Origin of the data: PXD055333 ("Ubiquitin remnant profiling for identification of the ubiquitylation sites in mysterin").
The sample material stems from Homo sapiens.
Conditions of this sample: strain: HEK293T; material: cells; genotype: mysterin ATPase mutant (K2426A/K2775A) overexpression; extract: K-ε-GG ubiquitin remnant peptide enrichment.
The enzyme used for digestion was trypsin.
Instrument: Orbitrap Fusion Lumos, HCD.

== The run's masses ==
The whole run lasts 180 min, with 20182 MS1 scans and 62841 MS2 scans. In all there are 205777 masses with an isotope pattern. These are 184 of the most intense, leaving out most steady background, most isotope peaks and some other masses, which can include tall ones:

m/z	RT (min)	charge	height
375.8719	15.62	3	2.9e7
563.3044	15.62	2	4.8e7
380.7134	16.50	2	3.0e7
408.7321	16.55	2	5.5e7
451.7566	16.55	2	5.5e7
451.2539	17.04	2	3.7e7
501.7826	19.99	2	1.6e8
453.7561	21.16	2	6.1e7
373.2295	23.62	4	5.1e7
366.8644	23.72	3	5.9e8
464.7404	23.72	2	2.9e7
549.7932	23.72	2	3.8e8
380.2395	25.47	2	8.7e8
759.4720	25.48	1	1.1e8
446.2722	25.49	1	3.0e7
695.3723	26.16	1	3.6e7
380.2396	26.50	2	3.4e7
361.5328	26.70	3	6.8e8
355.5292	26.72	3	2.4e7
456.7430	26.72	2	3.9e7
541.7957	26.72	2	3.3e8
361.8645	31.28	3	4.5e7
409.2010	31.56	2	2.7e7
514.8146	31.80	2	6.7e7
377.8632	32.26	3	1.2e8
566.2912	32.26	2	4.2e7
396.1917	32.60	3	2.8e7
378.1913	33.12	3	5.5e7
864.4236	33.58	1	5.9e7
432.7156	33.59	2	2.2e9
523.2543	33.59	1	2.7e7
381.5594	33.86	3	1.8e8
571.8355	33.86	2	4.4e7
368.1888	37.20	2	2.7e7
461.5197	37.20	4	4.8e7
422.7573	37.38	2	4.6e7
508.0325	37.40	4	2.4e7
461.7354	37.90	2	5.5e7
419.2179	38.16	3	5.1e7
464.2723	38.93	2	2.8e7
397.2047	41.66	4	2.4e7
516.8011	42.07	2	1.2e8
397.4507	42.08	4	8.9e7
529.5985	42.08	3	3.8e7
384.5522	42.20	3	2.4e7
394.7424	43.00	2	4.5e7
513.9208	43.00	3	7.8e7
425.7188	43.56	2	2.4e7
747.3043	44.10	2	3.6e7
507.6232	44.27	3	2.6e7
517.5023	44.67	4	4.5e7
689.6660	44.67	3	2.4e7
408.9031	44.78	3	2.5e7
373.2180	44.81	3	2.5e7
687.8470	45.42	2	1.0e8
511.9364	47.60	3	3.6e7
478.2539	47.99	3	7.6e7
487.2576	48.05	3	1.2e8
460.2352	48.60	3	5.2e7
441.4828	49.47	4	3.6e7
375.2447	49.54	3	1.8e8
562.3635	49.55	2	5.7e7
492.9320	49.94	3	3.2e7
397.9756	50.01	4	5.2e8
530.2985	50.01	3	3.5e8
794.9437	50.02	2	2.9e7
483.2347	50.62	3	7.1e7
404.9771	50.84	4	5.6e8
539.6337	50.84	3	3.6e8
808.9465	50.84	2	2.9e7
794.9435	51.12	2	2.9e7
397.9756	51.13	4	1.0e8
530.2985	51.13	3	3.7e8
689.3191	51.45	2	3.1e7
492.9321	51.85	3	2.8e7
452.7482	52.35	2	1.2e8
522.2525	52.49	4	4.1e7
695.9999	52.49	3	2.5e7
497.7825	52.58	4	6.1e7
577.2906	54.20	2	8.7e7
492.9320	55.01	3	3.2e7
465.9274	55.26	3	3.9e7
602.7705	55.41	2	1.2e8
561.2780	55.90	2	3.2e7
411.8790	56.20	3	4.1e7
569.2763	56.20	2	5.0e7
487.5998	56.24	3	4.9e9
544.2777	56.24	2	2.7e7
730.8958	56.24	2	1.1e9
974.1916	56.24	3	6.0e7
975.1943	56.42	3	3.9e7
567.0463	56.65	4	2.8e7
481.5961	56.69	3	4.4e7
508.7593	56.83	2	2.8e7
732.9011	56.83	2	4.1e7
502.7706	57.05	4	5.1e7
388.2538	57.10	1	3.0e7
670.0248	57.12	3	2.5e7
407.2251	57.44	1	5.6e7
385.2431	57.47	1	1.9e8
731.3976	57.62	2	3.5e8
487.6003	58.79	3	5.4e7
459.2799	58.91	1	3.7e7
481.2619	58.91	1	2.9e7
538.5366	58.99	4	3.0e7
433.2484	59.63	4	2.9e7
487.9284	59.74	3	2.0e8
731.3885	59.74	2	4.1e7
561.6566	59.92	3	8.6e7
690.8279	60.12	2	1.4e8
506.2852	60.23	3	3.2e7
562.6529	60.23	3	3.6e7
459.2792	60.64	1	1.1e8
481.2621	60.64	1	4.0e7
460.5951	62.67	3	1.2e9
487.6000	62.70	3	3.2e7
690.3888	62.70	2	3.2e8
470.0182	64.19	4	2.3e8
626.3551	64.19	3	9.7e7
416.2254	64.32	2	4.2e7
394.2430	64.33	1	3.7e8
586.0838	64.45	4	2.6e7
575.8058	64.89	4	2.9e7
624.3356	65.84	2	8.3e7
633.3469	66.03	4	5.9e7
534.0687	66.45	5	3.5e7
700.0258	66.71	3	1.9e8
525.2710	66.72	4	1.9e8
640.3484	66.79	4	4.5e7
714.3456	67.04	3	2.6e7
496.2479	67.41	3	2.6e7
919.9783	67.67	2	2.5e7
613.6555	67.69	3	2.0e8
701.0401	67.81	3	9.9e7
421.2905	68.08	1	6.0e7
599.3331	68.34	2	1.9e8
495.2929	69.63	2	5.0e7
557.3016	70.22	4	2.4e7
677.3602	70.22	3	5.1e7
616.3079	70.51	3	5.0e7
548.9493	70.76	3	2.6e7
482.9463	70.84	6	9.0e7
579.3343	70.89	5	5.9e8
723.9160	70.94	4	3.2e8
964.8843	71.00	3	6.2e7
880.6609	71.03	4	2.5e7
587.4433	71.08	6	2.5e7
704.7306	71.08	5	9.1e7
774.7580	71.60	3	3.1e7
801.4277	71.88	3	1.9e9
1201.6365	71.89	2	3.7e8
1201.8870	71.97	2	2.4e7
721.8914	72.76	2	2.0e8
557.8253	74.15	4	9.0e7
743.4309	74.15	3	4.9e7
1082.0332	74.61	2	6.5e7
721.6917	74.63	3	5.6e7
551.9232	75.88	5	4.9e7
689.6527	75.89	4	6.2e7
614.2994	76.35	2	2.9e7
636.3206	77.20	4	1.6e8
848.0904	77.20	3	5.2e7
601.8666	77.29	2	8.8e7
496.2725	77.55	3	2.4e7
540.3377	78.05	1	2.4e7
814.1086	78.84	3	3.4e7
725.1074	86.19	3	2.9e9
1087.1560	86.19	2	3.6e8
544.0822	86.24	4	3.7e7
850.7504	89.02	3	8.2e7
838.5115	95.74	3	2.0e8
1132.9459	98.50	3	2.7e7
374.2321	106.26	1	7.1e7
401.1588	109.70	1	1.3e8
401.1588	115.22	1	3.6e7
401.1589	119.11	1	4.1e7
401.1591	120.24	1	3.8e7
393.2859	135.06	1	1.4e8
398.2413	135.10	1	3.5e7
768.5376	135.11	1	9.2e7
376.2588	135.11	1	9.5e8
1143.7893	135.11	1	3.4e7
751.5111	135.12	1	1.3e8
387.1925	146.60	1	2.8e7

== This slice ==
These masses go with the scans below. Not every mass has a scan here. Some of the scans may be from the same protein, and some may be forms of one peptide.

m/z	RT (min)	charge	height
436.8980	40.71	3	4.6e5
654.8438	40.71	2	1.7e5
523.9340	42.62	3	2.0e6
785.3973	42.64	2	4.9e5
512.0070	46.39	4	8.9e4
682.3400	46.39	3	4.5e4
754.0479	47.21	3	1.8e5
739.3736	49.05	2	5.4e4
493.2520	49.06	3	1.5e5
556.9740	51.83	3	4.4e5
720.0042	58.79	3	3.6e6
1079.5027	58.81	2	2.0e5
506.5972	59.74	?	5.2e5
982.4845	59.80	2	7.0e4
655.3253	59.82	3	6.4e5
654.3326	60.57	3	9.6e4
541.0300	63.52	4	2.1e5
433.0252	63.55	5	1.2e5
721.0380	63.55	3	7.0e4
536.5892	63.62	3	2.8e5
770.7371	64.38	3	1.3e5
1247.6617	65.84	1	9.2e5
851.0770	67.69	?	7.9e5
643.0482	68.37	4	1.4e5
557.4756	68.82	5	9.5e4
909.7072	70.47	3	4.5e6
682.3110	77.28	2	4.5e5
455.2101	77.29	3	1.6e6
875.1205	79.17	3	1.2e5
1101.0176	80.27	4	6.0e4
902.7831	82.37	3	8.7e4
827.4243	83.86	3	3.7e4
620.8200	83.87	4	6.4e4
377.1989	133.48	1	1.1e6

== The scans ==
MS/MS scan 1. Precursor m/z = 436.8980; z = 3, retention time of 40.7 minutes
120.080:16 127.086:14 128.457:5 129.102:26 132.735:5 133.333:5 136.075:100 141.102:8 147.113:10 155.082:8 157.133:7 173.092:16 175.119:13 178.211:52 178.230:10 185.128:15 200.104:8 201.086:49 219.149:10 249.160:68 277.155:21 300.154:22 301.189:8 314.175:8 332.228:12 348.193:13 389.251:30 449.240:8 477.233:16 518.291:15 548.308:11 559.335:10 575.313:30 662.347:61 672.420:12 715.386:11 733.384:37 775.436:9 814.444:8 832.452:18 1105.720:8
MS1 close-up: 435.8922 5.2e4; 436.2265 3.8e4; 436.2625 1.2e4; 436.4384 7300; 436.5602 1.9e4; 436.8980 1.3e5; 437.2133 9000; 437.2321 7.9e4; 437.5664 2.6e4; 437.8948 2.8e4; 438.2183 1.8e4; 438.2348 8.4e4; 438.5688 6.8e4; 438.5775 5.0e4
Identified fragments: y1 at 147.11, y2 at 389.25, y3 at 518.29, y4 at 575.31, y5 at 662.35, y6 at 733.38, y7 at 832.45, b2 at 277.16, b3 at 348.19, b4 at 477.23, y1-H2O at 129.10, y7-H2O at 814.44, a2 at 249.16, a4 at 449.24, int. LA-CO at 157.13, int. AE-CO at 173.09, int. LA at 185.13, int. AE at 201.09, int. AEV at 300.15, immonium Y at 136.08
Sequence: YLAEVASGEK[GG]K
Chance of being right: 99%
Other contenders: none

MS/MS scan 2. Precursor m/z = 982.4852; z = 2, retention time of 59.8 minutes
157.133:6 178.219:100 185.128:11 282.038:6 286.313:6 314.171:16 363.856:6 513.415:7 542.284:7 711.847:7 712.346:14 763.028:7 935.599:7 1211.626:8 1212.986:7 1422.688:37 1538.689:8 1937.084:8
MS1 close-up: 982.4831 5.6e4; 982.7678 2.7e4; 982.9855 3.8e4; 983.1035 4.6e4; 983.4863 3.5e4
Identified fragments: y11 at 1422.69, y11^2+ at 711.85, b2 at 185.13, b3 at 314.17, b5 at 542.28, a2 at 157.13
Sequence: ALELDPDNETYK[GG]SNLK
Chance of being right: 55%
Other contenders: none

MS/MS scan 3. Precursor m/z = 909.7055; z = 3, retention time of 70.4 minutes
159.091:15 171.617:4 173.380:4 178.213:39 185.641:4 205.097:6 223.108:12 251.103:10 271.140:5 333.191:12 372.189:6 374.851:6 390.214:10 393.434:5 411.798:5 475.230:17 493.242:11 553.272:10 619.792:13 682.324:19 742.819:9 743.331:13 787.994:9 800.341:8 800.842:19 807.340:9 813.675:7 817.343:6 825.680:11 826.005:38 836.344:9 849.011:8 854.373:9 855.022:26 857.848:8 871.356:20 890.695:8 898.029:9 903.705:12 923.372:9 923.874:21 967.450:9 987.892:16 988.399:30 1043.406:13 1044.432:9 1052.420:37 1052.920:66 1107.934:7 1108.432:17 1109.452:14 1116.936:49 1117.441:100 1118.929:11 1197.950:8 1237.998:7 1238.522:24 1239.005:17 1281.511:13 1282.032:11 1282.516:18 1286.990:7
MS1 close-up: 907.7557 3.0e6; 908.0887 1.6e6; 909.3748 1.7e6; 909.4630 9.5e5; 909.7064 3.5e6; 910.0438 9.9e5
Identified fragments: no assignments
Sequence: none found

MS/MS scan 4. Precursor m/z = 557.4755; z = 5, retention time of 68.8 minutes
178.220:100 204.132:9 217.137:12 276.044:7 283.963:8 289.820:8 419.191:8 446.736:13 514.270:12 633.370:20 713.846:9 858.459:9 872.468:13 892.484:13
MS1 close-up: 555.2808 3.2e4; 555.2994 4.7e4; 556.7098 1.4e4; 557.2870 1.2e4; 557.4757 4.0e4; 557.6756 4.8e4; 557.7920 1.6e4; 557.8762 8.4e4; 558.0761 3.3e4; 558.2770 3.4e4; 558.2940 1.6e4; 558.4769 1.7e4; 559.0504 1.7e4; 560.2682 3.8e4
Identified fragments: y2 at 204.13, y4 at 514.27, y8 at 892.48, y8^2+ at 446.74
Sequence: LK[GG]TEGNEQMKVENFEAAVHFYGK
Chance of being right: 35%
Other contenders: LKTEGNEQMK[GG]VENFEAAVHFYGK (25%)

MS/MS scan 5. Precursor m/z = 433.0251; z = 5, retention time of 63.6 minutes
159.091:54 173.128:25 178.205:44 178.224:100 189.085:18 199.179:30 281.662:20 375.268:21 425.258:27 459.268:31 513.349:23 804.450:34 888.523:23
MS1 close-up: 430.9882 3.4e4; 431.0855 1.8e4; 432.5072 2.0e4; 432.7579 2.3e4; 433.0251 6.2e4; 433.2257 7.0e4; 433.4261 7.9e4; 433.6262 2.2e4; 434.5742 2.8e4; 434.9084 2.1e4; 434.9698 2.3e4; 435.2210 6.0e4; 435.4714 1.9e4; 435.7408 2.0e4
Identified fragments: y3 at 425.26, y4^2+ at 281.66, y6 at 804.45, y7^2+ at 459.27, immonium W at 159.09
Sequence: QSIK[GG]ETPC[Carbamidomethyl]WIEIHLHR
Chance of being right: 90%
Other contenders: none

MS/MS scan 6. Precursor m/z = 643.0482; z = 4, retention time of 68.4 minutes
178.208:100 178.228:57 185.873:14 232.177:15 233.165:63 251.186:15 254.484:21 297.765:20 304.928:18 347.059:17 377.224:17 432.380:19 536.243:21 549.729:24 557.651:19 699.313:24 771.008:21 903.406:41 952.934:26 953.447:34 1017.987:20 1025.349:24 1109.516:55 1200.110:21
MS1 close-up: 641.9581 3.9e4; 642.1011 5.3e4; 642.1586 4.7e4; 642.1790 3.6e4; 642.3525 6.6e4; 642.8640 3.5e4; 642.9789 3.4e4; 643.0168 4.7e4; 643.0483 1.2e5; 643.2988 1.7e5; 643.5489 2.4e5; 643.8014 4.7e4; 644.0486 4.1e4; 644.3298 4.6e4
Identified fragments: y5 at 699.31, y9 at 1109.52, y14^2+ at 903.41, y15^2+ at 952.93, b5 at 536.24, a2 at 233.17
Sequence: FLGSMEVK[GG]SDDHPDVVYETMR
Chance of being right: 90%
Other contenders: none

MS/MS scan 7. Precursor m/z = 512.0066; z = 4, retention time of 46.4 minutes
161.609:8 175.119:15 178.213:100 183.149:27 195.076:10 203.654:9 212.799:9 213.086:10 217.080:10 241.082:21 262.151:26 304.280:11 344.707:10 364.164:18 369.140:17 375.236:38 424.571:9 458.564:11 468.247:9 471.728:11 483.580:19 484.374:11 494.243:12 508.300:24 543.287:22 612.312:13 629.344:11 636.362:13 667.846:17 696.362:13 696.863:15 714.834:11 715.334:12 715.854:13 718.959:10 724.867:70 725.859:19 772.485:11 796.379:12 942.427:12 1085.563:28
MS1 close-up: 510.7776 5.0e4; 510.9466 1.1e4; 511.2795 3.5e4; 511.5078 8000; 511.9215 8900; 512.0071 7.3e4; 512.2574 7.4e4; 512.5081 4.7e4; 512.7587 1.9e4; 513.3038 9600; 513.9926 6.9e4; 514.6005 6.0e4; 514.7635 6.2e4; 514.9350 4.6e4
Identified fragments: y1 at 175.12, y2 at 262.15, y3 at 375.24, y5^2+ at 344.71, y9 at 1085.56, y9^2+ at 543.29, y12^2+ at 724.87, y12^3+ at 483.58, b13^2+ at 714.83, y12-H2O^2+ at 715.85, b2-NH3 at 241.08, b3-H2O at 369.14, b8-H2O at 942.43, b8-H2O^2+ at 471.73, int. PEH at 364.16, b13^2+ 13C at 715.33
Sequence: QEEPLPEHPQDGAK[GG]LSR
Chance of being right: 90%
Other contenders: none

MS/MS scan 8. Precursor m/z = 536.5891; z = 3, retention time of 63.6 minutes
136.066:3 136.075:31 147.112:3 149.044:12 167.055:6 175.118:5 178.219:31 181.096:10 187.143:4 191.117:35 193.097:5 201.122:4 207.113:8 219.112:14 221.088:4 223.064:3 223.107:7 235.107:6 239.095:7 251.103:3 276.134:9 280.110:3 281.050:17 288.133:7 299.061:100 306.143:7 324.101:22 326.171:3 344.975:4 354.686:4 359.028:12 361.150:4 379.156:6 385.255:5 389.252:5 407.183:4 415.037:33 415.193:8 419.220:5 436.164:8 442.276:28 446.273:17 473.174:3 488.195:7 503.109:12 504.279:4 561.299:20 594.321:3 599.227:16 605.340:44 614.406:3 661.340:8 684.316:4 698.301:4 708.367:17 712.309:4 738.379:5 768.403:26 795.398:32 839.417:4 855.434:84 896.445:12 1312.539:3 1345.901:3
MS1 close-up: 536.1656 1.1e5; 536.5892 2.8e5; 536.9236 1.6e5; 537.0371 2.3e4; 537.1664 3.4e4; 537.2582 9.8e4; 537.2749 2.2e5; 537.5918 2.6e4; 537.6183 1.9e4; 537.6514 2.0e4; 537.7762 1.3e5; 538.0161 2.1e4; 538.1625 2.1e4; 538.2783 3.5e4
Identified fragments: y1 at 147.11, y2 at 389.25, y3 at 446.27, y4 at 561.30, y5 at 708.37, y5^2+ at 354.69, y6 at 795.40, y7 at 896.45, b2 at 324.10, b4 at 599.23, b5 at 712.31, a5 at 684.32, int. DGK[GG] at 415.19, int. C[Carbamidomethyl]FQ at 436.16, immonium Y at 136.08
Sequence: YC[Carbamidomethyl]FQITSFDGK[GG]K
Chance of being right: 85%
Other contenders: YC[Carbamidomethyl]FQITSFDGKK[GG] (15%)
Probably co-isolated: AFSYYGPLR [z=2] - y1 at 175.12, b2 at 219.11, b3 at 306.14, y3 at 385.26, y4 at 442.28, y5 at 605.34, y6 at 768.40, y7 at 855.43

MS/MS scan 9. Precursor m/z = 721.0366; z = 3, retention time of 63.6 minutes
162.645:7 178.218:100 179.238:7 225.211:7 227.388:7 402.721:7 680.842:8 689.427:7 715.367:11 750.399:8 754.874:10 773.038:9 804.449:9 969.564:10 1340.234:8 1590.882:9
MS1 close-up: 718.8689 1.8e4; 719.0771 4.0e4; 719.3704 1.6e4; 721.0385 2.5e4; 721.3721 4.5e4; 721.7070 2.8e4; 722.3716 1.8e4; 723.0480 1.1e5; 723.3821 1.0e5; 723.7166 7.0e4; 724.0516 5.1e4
Identified fragments: y6 at 804.45, y6^2+ at 402.72, y10^2+ at 680.84, prec-NH3^3+ at 715.37
Sequence: QSIK[GG]ETPC[Carbamidomethyl]WIEIHLHR
Chance of being right: 60%
Other contenders: none

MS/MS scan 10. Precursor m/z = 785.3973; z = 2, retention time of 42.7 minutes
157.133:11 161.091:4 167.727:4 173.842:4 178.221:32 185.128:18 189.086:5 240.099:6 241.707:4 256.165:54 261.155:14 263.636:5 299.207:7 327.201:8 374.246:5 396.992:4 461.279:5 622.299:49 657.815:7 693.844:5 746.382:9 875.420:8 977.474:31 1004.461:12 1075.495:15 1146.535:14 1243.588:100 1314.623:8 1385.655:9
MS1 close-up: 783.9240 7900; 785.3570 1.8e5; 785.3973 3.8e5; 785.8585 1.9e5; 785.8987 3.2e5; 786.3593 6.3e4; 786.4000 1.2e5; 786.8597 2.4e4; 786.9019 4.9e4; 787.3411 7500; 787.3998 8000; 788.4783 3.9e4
Identified fragments: y5 at 746.38, y6 at 875.42, y7 at 1004.46, y8 at 1075.50, y9 at 1146.54, y10 at 1243.59, y10^2+ at 622.30, y11 at 1314.62, y11^2+ at 657.82, y12 at 1385.66, b2 at 185.13, b3 at 256.17, b4 at 327.20, a2 at 157.13, a4 at 299.21
Sequence: ALAAPAAEEK[GG]EEAR
Chance of being right: 99%
Other contenders: none

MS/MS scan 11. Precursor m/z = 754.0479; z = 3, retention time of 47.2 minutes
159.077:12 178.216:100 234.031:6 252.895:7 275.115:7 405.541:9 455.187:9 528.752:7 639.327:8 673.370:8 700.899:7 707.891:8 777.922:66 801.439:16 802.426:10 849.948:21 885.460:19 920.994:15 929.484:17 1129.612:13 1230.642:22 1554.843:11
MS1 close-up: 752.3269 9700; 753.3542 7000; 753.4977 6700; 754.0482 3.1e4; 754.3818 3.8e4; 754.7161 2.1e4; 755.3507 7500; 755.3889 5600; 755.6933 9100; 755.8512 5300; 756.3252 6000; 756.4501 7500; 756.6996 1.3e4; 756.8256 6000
Identified fragments: y4 at 673.37, y5 at 801.44, y6 at 929.48, y8 at 1129.61, y9 at 1230.64, y13 at 1554.84, y13^2+ at 777.92, y15^2+ at 849.95, y16^2+ at 885.46, y17^2+ at 920.99, b2 at 159.08
Sequence: SASSSAAGSPGGLTSLQQQK[GG]QR
Chance of being right: 90%
Other contenders: none

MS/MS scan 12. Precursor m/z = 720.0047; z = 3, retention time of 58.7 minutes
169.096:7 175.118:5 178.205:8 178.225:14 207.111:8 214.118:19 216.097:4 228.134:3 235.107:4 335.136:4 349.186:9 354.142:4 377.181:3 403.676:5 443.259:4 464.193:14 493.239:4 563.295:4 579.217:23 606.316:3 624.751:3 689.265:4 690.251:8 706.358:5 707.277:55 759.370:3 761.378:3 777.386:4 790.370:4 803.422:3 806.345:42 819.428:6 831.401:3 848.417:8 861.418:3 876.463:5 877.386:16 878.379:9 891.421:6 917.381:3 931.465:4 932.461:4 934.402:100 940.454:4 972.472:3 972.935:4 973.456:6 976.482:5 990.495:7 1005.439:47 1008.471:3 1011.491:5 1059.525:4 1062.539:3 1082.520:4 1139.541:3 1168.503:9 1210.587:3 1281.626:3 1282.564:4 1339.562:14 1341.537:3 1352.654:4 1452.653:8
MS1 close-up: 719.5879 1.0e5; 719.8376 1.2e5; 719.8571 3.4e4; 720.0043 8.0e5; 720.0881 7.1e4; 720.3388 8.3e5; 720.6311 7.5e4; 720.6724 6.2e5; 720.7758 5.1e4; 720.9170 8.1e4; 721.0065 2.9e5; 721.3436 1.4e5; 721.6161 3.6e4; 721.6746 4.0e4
Identified fragments: y1 at 175.12, y3 at 464.19, y4 at 579.22, y5 at 707.28, y5^2+ at 354.14, y6 at 806.35, y6^2+ at 403.68, y7 at 877.39, y8 at 934.40, y9 at 1005.44, y10 at 1168.50, y11 at 1282.56, y12 at 1339.56, y13 at 1452.65, y15^2+ at 891.42, y16^2+ at 972.94, y17^2+ at 1008.47, b3 at 214.12, b4 at 377.18, b6 at 706.36, b7 at 819.43, b8 at 876.46, b9 at 990.50, b12 at 1281.63, b13 at 1352.65, y5-H2O at 689.27, y5-NH3 at 690.25, y8-NH3 at 917.38, b9-H2O at 972.47, b9-NH3 at 973.46, a4 at 349.19, int. AY-CO at 207.11, int. VQ at 228.13, int. AY at 235.11, int. GNY at 335.14, int. SK[GG]L at 443.26, int. YSK[GG] at 493.24
Sequence: AAAYSK[GG]LGNYAGAVQDC[Carbamidomethyl]ER
Chance of being right: 99%
Other contenders: none

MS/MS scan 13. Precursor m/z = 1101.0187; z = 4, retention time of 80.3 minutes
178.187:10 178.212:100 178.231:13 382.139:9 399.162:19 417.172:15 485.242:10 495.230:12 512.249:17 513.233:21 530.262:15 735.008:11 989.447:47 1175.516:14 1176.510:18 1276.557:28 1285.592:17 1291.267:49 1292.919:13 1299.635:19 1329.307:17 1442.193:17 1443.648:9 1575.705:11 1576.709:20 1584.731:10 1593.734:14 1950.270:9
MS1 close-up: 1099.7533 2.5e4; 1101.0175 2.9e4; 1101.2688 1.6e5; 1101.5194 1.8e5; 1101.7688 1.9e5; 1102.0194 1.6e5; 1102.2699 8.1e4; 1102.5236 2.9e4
Identified fragments: y8 at 989.45, y8^2+ at 495.23, y10 at 1175.52, y11 at 1276.56, y13 at 1575.71, y34^3+ at 1291.27, b5 at 417.17, b6 at 530.26, b28^2+ at 1442.19, b5-H2O at 399.16, b6-H2O at 512.25, b6-NH3 at 513.23, y10 13C at 1176.51, y13 13C at 1576.71
Sequence: SGNSALPQDPLHPGC[Carbamidomethyl]PENLEGILTNDVGK[GG]TGEPQSDQQMR
Chance of being right: 60%
Other contenders: none

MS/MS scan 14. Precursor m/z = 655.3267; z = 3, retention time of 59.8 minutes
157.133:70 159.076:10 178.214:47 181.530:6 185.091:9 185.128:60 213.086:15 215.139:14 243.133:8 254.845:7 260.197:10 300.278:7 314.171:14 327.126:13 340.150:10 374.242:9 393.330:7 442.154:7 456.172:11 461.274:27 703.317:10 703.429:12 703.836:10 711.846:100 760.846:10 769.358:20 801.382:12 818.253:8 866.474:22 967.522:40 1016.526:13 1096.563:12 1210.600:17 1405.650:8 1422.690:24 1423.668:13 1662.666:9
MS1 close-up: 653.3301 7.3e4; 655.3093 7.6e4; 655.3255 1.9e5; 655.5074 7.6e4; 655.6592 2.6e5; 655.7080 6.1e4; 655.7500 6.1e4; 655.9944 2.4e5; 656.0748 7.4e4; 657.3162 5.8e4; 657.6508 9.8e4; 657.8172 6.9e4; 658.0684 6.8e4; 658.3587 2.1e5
Identified fragments: y2 at 260.20, y3 at 374.24, y4 at 461.27, y6 at 866.47, y7 at 967.52, y8 at 1096.56, y9 at 1210.60, y11 at 1422.69, y11^2+ at 711.85, y12^2+ at 769.36, b2 at 185.13, b3 at 314.17, y11-NH3 at 1405.65, y12-NH3^2+ at 760.85, a2 at 157.13, int. DP-CO at 185.09, int. DP at 213.09, int. LE-CO at 215.14, int. LE at 243.13, int. DPDN at 442.15, int. PDNE at 456.17
Sequence: ALELDPDNETYK[GG]SNLK
Chance of being right: 99%
Other contenders: none

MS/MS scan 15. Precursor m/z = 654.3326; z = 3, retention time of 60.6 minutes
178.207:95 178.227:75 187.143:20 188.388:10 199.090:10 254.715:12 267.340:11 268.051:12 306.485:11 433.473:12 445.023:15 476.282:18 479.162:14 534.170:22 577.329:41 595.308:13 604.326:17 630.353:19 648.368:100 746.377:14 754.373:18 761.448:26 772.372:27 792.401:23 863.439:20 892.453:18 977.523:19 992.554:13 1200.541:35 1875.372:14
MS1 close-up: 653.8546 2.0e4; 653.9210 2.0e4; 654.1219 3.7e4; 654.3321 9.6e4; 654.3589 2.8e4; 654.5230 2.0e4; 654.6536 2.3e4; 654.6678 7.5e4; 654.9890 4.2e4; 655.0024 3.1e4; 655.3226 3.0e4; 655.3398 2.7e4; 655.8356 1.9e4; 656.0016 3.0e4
Identified fragments: y4 at 476.28, y5 at 577.33, y6 at 648.37, y7 at 761.45, y9 at 977.52, y11^2+ at 595.31, b6 at 772.37, b10 at 1200.54, y6-H2O at 630.35, b6-H2O at 754.37
Sequence: EK[GG]LTADPDSEIATTSLR
Chance of being right: 90%
Other contenders: none

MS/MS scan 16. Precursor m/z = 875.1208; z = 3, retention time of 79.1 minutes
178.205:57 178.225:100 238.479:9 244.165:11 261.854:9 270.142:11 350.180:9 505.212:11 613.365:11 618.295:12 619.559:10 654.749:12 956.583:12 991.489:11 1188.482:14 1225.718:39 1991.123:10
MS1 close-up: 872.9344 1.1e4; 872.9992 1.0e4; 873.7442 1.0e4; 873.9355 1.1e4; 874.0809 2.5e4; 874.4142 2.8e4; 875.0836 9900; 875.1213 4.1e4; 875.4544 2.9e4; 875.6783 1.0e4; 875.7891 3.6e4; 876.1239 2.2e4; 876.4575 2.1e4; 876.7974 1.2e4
Identified fragments: y2 at 244.17, y9 at 956.58, y12 at 1225.72, y12^2+ at 613.37, b7 at 991.49, b9^2+ at 618.30, int. PYPM[Oxidation] at 505.21
Sequence: LPDYK[GG]PYPM[Oxidation]YPATTSLVNVVPK
Chance of being right: 60%
Other contenders: none

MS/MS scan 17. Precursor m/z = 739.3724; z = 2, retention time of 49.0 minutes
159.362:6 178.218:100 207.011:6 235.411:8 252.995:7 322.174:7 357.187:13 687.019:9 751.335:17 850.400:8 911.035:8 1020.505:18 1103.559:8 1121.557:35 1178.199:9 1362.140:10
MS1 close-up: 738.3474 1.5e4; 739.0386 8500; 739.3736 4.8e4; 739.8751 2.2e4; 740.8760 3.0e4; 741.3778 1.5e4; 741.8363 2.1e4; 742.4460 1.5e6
Identified fragments: y6 at 751.34, y7 at 850.40, y9 at 1020.51, y10 at 1121.56, b2 at 357.19
Sequence: NK[GG]TGLVSSTWDR
Chance of being right: 90%
Other contenders: none

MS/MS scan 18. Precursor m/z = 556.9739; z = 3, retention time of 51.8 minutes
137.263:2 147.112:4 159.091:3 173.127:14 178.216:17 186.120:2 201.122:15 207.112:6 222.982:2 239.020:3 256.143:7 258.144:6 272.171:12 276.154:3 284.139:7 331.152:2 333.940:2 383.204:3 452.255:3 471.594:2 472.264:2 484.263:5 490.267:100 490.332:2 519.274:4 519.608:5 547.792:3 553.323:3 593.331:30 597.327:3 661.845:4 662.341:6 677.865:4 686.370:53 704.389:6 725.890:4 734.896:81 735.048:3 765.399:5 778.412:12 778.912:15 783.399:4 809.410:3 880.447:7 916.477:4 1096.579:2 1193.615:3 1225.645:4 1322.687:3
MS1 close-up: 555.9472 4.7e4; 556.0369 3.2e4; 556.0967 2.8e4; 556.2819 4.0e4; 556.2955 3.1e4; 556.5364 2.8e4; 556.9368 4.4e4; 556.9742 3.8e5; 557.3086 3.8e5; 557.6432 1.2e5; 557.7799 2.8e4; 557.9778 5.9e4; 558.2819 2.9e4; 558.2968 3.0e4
Identified fragments: y1 at 147.11, y2 at 276.15, y5 at 704.39, y7 at 916.48, y9^2+ at 593.33, y10^2+ at 686.37, y11^2+ at 734.90, y11^3+ at 490.27, y12^2+ at 778.41, y12^3+ at 519.27, b2 at 201.12, y2-H2O at 258.14, y10-NH3^2+ at 677.87, y11-H2O^2+ at 725.89, a2 at 173.13, int. PW-CO at 256.14, int. PW at 284.14, int. PWIR at 553.32, int. PWIRPD at 765.40, immonium W at 159.09, y12^3+ 13C at 519.61, y12^2+ 13C at 778.91
Sequence: LSPWIRPDSK[GG]VEK
Chance of being right: 99%
Other contenders: none

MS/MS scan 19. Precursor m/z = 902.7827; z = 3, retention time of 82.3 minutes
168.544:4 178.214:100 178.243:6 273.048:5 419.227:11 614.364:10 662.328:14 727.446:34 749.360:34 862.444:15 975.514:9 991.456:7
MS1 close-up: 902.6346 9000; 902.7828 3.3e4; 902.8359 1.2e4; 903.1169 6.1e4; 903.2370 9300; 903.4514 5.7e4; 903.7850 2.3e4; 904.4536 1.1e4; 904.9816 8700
Identified fragments: y4 at 419.23, y6 at 662.33, y7 at 749.36, y8 at 862.44
Sequence: VATVSLPRSC[Carbamidomethyl]AAAGTEC[Carbamidomethyl]LISGWGNTK
Chance of being right: 60%
Other contenders: none

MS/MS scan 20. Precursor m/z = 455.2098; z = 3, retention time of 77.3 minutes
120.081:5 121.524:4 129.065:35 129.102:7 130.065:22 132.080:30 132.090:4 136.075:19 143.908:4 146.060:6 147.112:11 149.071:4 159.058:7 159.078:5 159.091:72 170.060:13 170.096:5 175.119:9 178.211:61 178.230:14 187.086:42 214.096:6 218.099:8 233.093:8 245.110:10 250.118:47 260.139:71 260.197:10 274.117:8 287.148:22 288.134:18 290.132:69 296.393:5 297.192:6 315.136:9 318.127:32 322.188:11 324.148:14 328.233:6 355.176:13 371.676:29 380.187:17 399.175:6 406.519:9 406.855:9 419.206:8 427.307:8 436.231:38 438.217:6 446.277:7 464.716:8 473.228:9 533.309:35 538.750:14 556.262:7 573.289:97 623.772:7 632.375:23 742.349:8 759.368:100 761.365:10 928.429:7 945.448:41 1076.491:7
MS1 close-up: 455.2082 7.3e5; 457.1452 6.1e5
Identified fragments: y1 at 175.12, y2 at 322.19, y3 at 436.23, y4 at 573.29, y4^2+ at 287.15, y5 at 759.37, y5^2+ at 380.19, y6 at 945.45, y6^2+ at 473.23, y7 at 1076.49, y7^2+ at 538.75, b2 at 288.13, y3-NH3 at 419.21, y4-NH3 at 556.26, y5-NH3 at 742.35, y5-NH3^2+ at 371.68, y6-NH3 at 928.43, y6-NH3^2+ at 464.72, a2 at 260.14, int. WM-CO at 290.13, int. WM at 318.13, int. WH at 324.15, int. HNF at 399.18, immonium F at 120.08, immonium W at 159.09
Sequence: TWMWWHNFR
Chance of being right: 99%
Other contenders: none

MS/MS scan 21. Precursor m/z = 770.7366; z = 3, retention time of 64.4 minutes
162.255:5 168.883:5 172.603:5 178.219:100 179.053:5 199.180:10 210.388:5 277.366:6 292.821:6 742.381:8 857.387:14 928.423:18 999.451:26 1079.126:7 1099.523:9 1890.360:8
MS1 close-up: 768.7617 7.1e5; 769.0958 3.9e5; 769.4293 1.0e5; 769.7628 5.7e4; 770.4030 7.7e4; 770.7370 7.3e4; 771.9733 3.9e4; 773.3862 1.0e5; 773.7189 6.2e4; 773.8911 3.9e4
Identified fragments: no assignments
Sequence: not identified

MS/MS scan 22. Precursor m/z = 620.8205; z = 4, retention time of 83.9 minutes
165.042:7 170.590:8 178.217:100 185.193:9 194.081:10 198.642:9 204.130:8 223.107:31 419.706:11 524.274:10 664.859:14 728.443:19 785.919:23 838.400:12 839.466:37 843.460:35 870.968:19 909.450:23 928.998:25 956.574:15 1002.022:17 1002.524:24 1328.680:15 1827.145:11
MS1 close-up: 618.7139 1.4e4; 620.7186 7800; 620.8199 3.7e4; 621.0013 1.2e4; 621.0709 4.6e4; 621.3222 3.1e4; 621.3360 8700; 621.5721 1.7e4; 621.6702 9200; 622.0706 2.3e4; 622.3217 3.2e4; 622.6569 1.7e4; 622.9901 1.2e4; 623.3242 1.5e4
Identified fragments: y6 at 728.44, y7 at 843.46, y11 at 1328.68, y11^2+ at 664.86, y12^2+ at 785.92, y12^3+ at 524.27, y14^2+ at 870.97, y16^2+ at 1002.02, y16^2+ 13C at 1002.52
Sequence: VQSYFDGIK[GG]ADWLDSIRPQK
Chance of being right: 90%
Other contenders: none

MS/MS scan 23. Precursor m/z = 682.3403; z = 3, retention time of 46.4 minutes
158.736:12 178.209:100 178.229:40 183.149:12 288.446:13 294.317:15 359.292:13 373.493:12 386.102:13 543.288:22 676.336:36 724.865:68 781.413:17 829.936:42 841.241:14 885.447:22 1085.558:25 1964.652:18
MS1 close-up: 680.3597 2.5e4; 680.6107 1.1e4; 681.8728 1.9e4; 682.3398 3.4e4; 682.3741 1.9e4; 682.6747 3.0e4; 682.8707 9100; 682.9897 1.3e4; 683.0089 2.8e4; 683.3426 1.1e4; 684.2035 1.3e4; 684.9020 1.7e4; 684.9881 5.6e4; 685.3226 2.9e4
Same neutral mass as scan 7, at another charge and at about the same time. Recurring here: scan 7's y9, y9^2+ and y12^2+.
Identified fragments: y9 at 1085.56, y9^2+ at 543.29, y11^2+ at 676.34, y12^2+ at 724.87, y13^2+ at 781.41, y14^2+ at 829.94, y15-H2O^2+ at 885.45
Sequence: QEEPLPEHPQDGAK[GG]LSR
Chance of being right: 90%
Other contenders: none

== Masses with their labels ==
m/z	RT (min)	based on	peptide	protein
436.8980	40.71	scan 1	YLAEVASGEK[GG]K	YWHAH
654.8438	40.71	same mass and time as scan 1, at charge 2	YLAEVASGEK[GG]K	YWHAH
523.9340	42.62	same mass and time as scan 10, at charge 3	ALAAPAAEEK[GG]EEAR	SLC7A5
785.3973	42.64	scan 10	ALAAPAAEEK[GG]EEAR	SLC7A5
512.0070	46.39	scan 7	QEEPLPEHPQDGAK[GG]LSR	SLC47A1
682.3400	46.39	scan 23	QEEPLPEHPQDGAK[GG]LSR	SLC47A1
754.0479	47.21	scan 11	SASSSAAGSPGGLTSLQQQK[GG]QR	VPS37A
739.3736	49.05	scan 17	NK[GG]TGLVSSTWDR	APPL1
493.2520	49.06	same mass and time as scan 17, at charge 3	NK[GG]TGLVSSTWDR	APPL1
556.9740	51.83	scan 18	LSPWIRPDSK[GG]VEK	PRMT5
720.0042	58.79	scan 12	AAAYSK[GG]LGNYAGAVQDC[Carbamidomethyl]ER	SGTA
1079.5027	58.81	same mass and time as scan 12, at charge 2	AAAYSK[GG]LGNYAGAVQDC[Carbamidomethyl]ER	SGTA
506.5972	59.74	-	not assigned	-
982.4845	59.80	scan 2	ALELDPDNETYK[GG]SNLK (uncertain)	SGTA, if the peptide is right
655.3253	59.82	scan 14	ALELDPDNETYK[GG]SNLK	SGTA
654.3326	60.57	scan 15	EK[GG]LTADPDSEIATTSLR	PIAS1 (or a close relative)
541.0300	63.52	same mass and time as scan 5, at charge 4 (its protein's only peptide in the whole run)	QSIK[GG]ETPC[Carbamidomethyl]WIEIHLHR	SMAD4 (rests on one peptide)
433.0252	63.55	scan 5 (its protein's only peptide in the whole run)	QSIK[GG]ETPC[Carbamidomethyl]WIEIHLHR	SMAD4 (rests on one peptide)
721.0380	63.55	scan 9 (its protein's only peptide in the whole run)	QSIK[GG]ETPC[Carbamidomethyl]WIEIHLHR (uncertain)	SMAD4, if the peptide is right (rests on one peptide)
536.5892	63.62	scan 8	YC[Carbamidomethyl]FQITSFDGK[GG]K (site uncertain)	APPL1
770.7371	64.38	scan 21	not assigned	-
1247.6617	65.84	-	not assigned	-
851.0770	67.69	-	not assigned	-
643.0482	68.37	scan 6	FLGSMEVK[GG]SDDHPDVVYETMR	APPL1
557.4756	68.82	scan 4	LK[GG]TEGNEQMKVENFEAAVHFYGK (only a guess)	SGTA, if the peptide is right
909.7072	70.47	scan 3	not assigned	-
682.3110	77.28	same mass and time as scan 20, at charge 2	TWMWWHNFR	PRMT5
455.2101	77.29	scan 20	TWMWWHNFR	PRMT5
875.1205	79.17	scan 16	LPDYK[GG]PYPM[Oxidation]YPATTSLVNVVPK (uncertain)	CDK5, if the peptide is right
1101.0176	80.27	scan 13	SGNSALPQDPLHPGC[Carbamidomethyl]PENLEGILTNDVGK[GG]TGEPQSDQQMR (uncertain)	SLC47A1, if the peptide is right
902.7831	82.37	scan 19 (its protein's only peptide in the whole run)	VATVSLPRSC[Carbamidomethyl]AAAGTEC[Carbamidomethyl]LISGWGNTK (uncertain)	Trypsin (P00761) of Sus scrofa, a contaminant, if the peptide is right (rests on one peptide)
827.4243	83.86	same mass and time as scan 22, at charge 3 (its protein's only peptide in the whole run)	VQSYFDGIK[GG]ADWLDSIRPQK	PARL (rests on one peptide)
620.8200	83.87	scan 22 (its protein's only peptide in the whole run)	VQSYFDGIK[GG]ADWLDSIRPQK	PARL (rests on one peptide)
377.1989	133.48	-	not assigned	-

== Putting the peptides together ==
- Scans 6, 8 and 17: 3 peptides of DCC-interacting protein 13-alpha (APPL1, Q9UKG1). These scans cover residues 288-299, 340-351 and 506-526 of its 709 residues.
- Scans 12 and 14: 2 peptides of Small glutamine-rich tetratricopeptide repeat-containing protein alpha (SGTA, O43765). These scans cover residues 132-150 and 185-200 of its 313 residues. Scans 2 and 4 may belong here too.
- Scans 18 and 20: 2 peptides of Protein arginine N-methyltransferase 5 (PRMT5, O14744). These scans cover residues 86-98 and 185-193 of its 637 residues.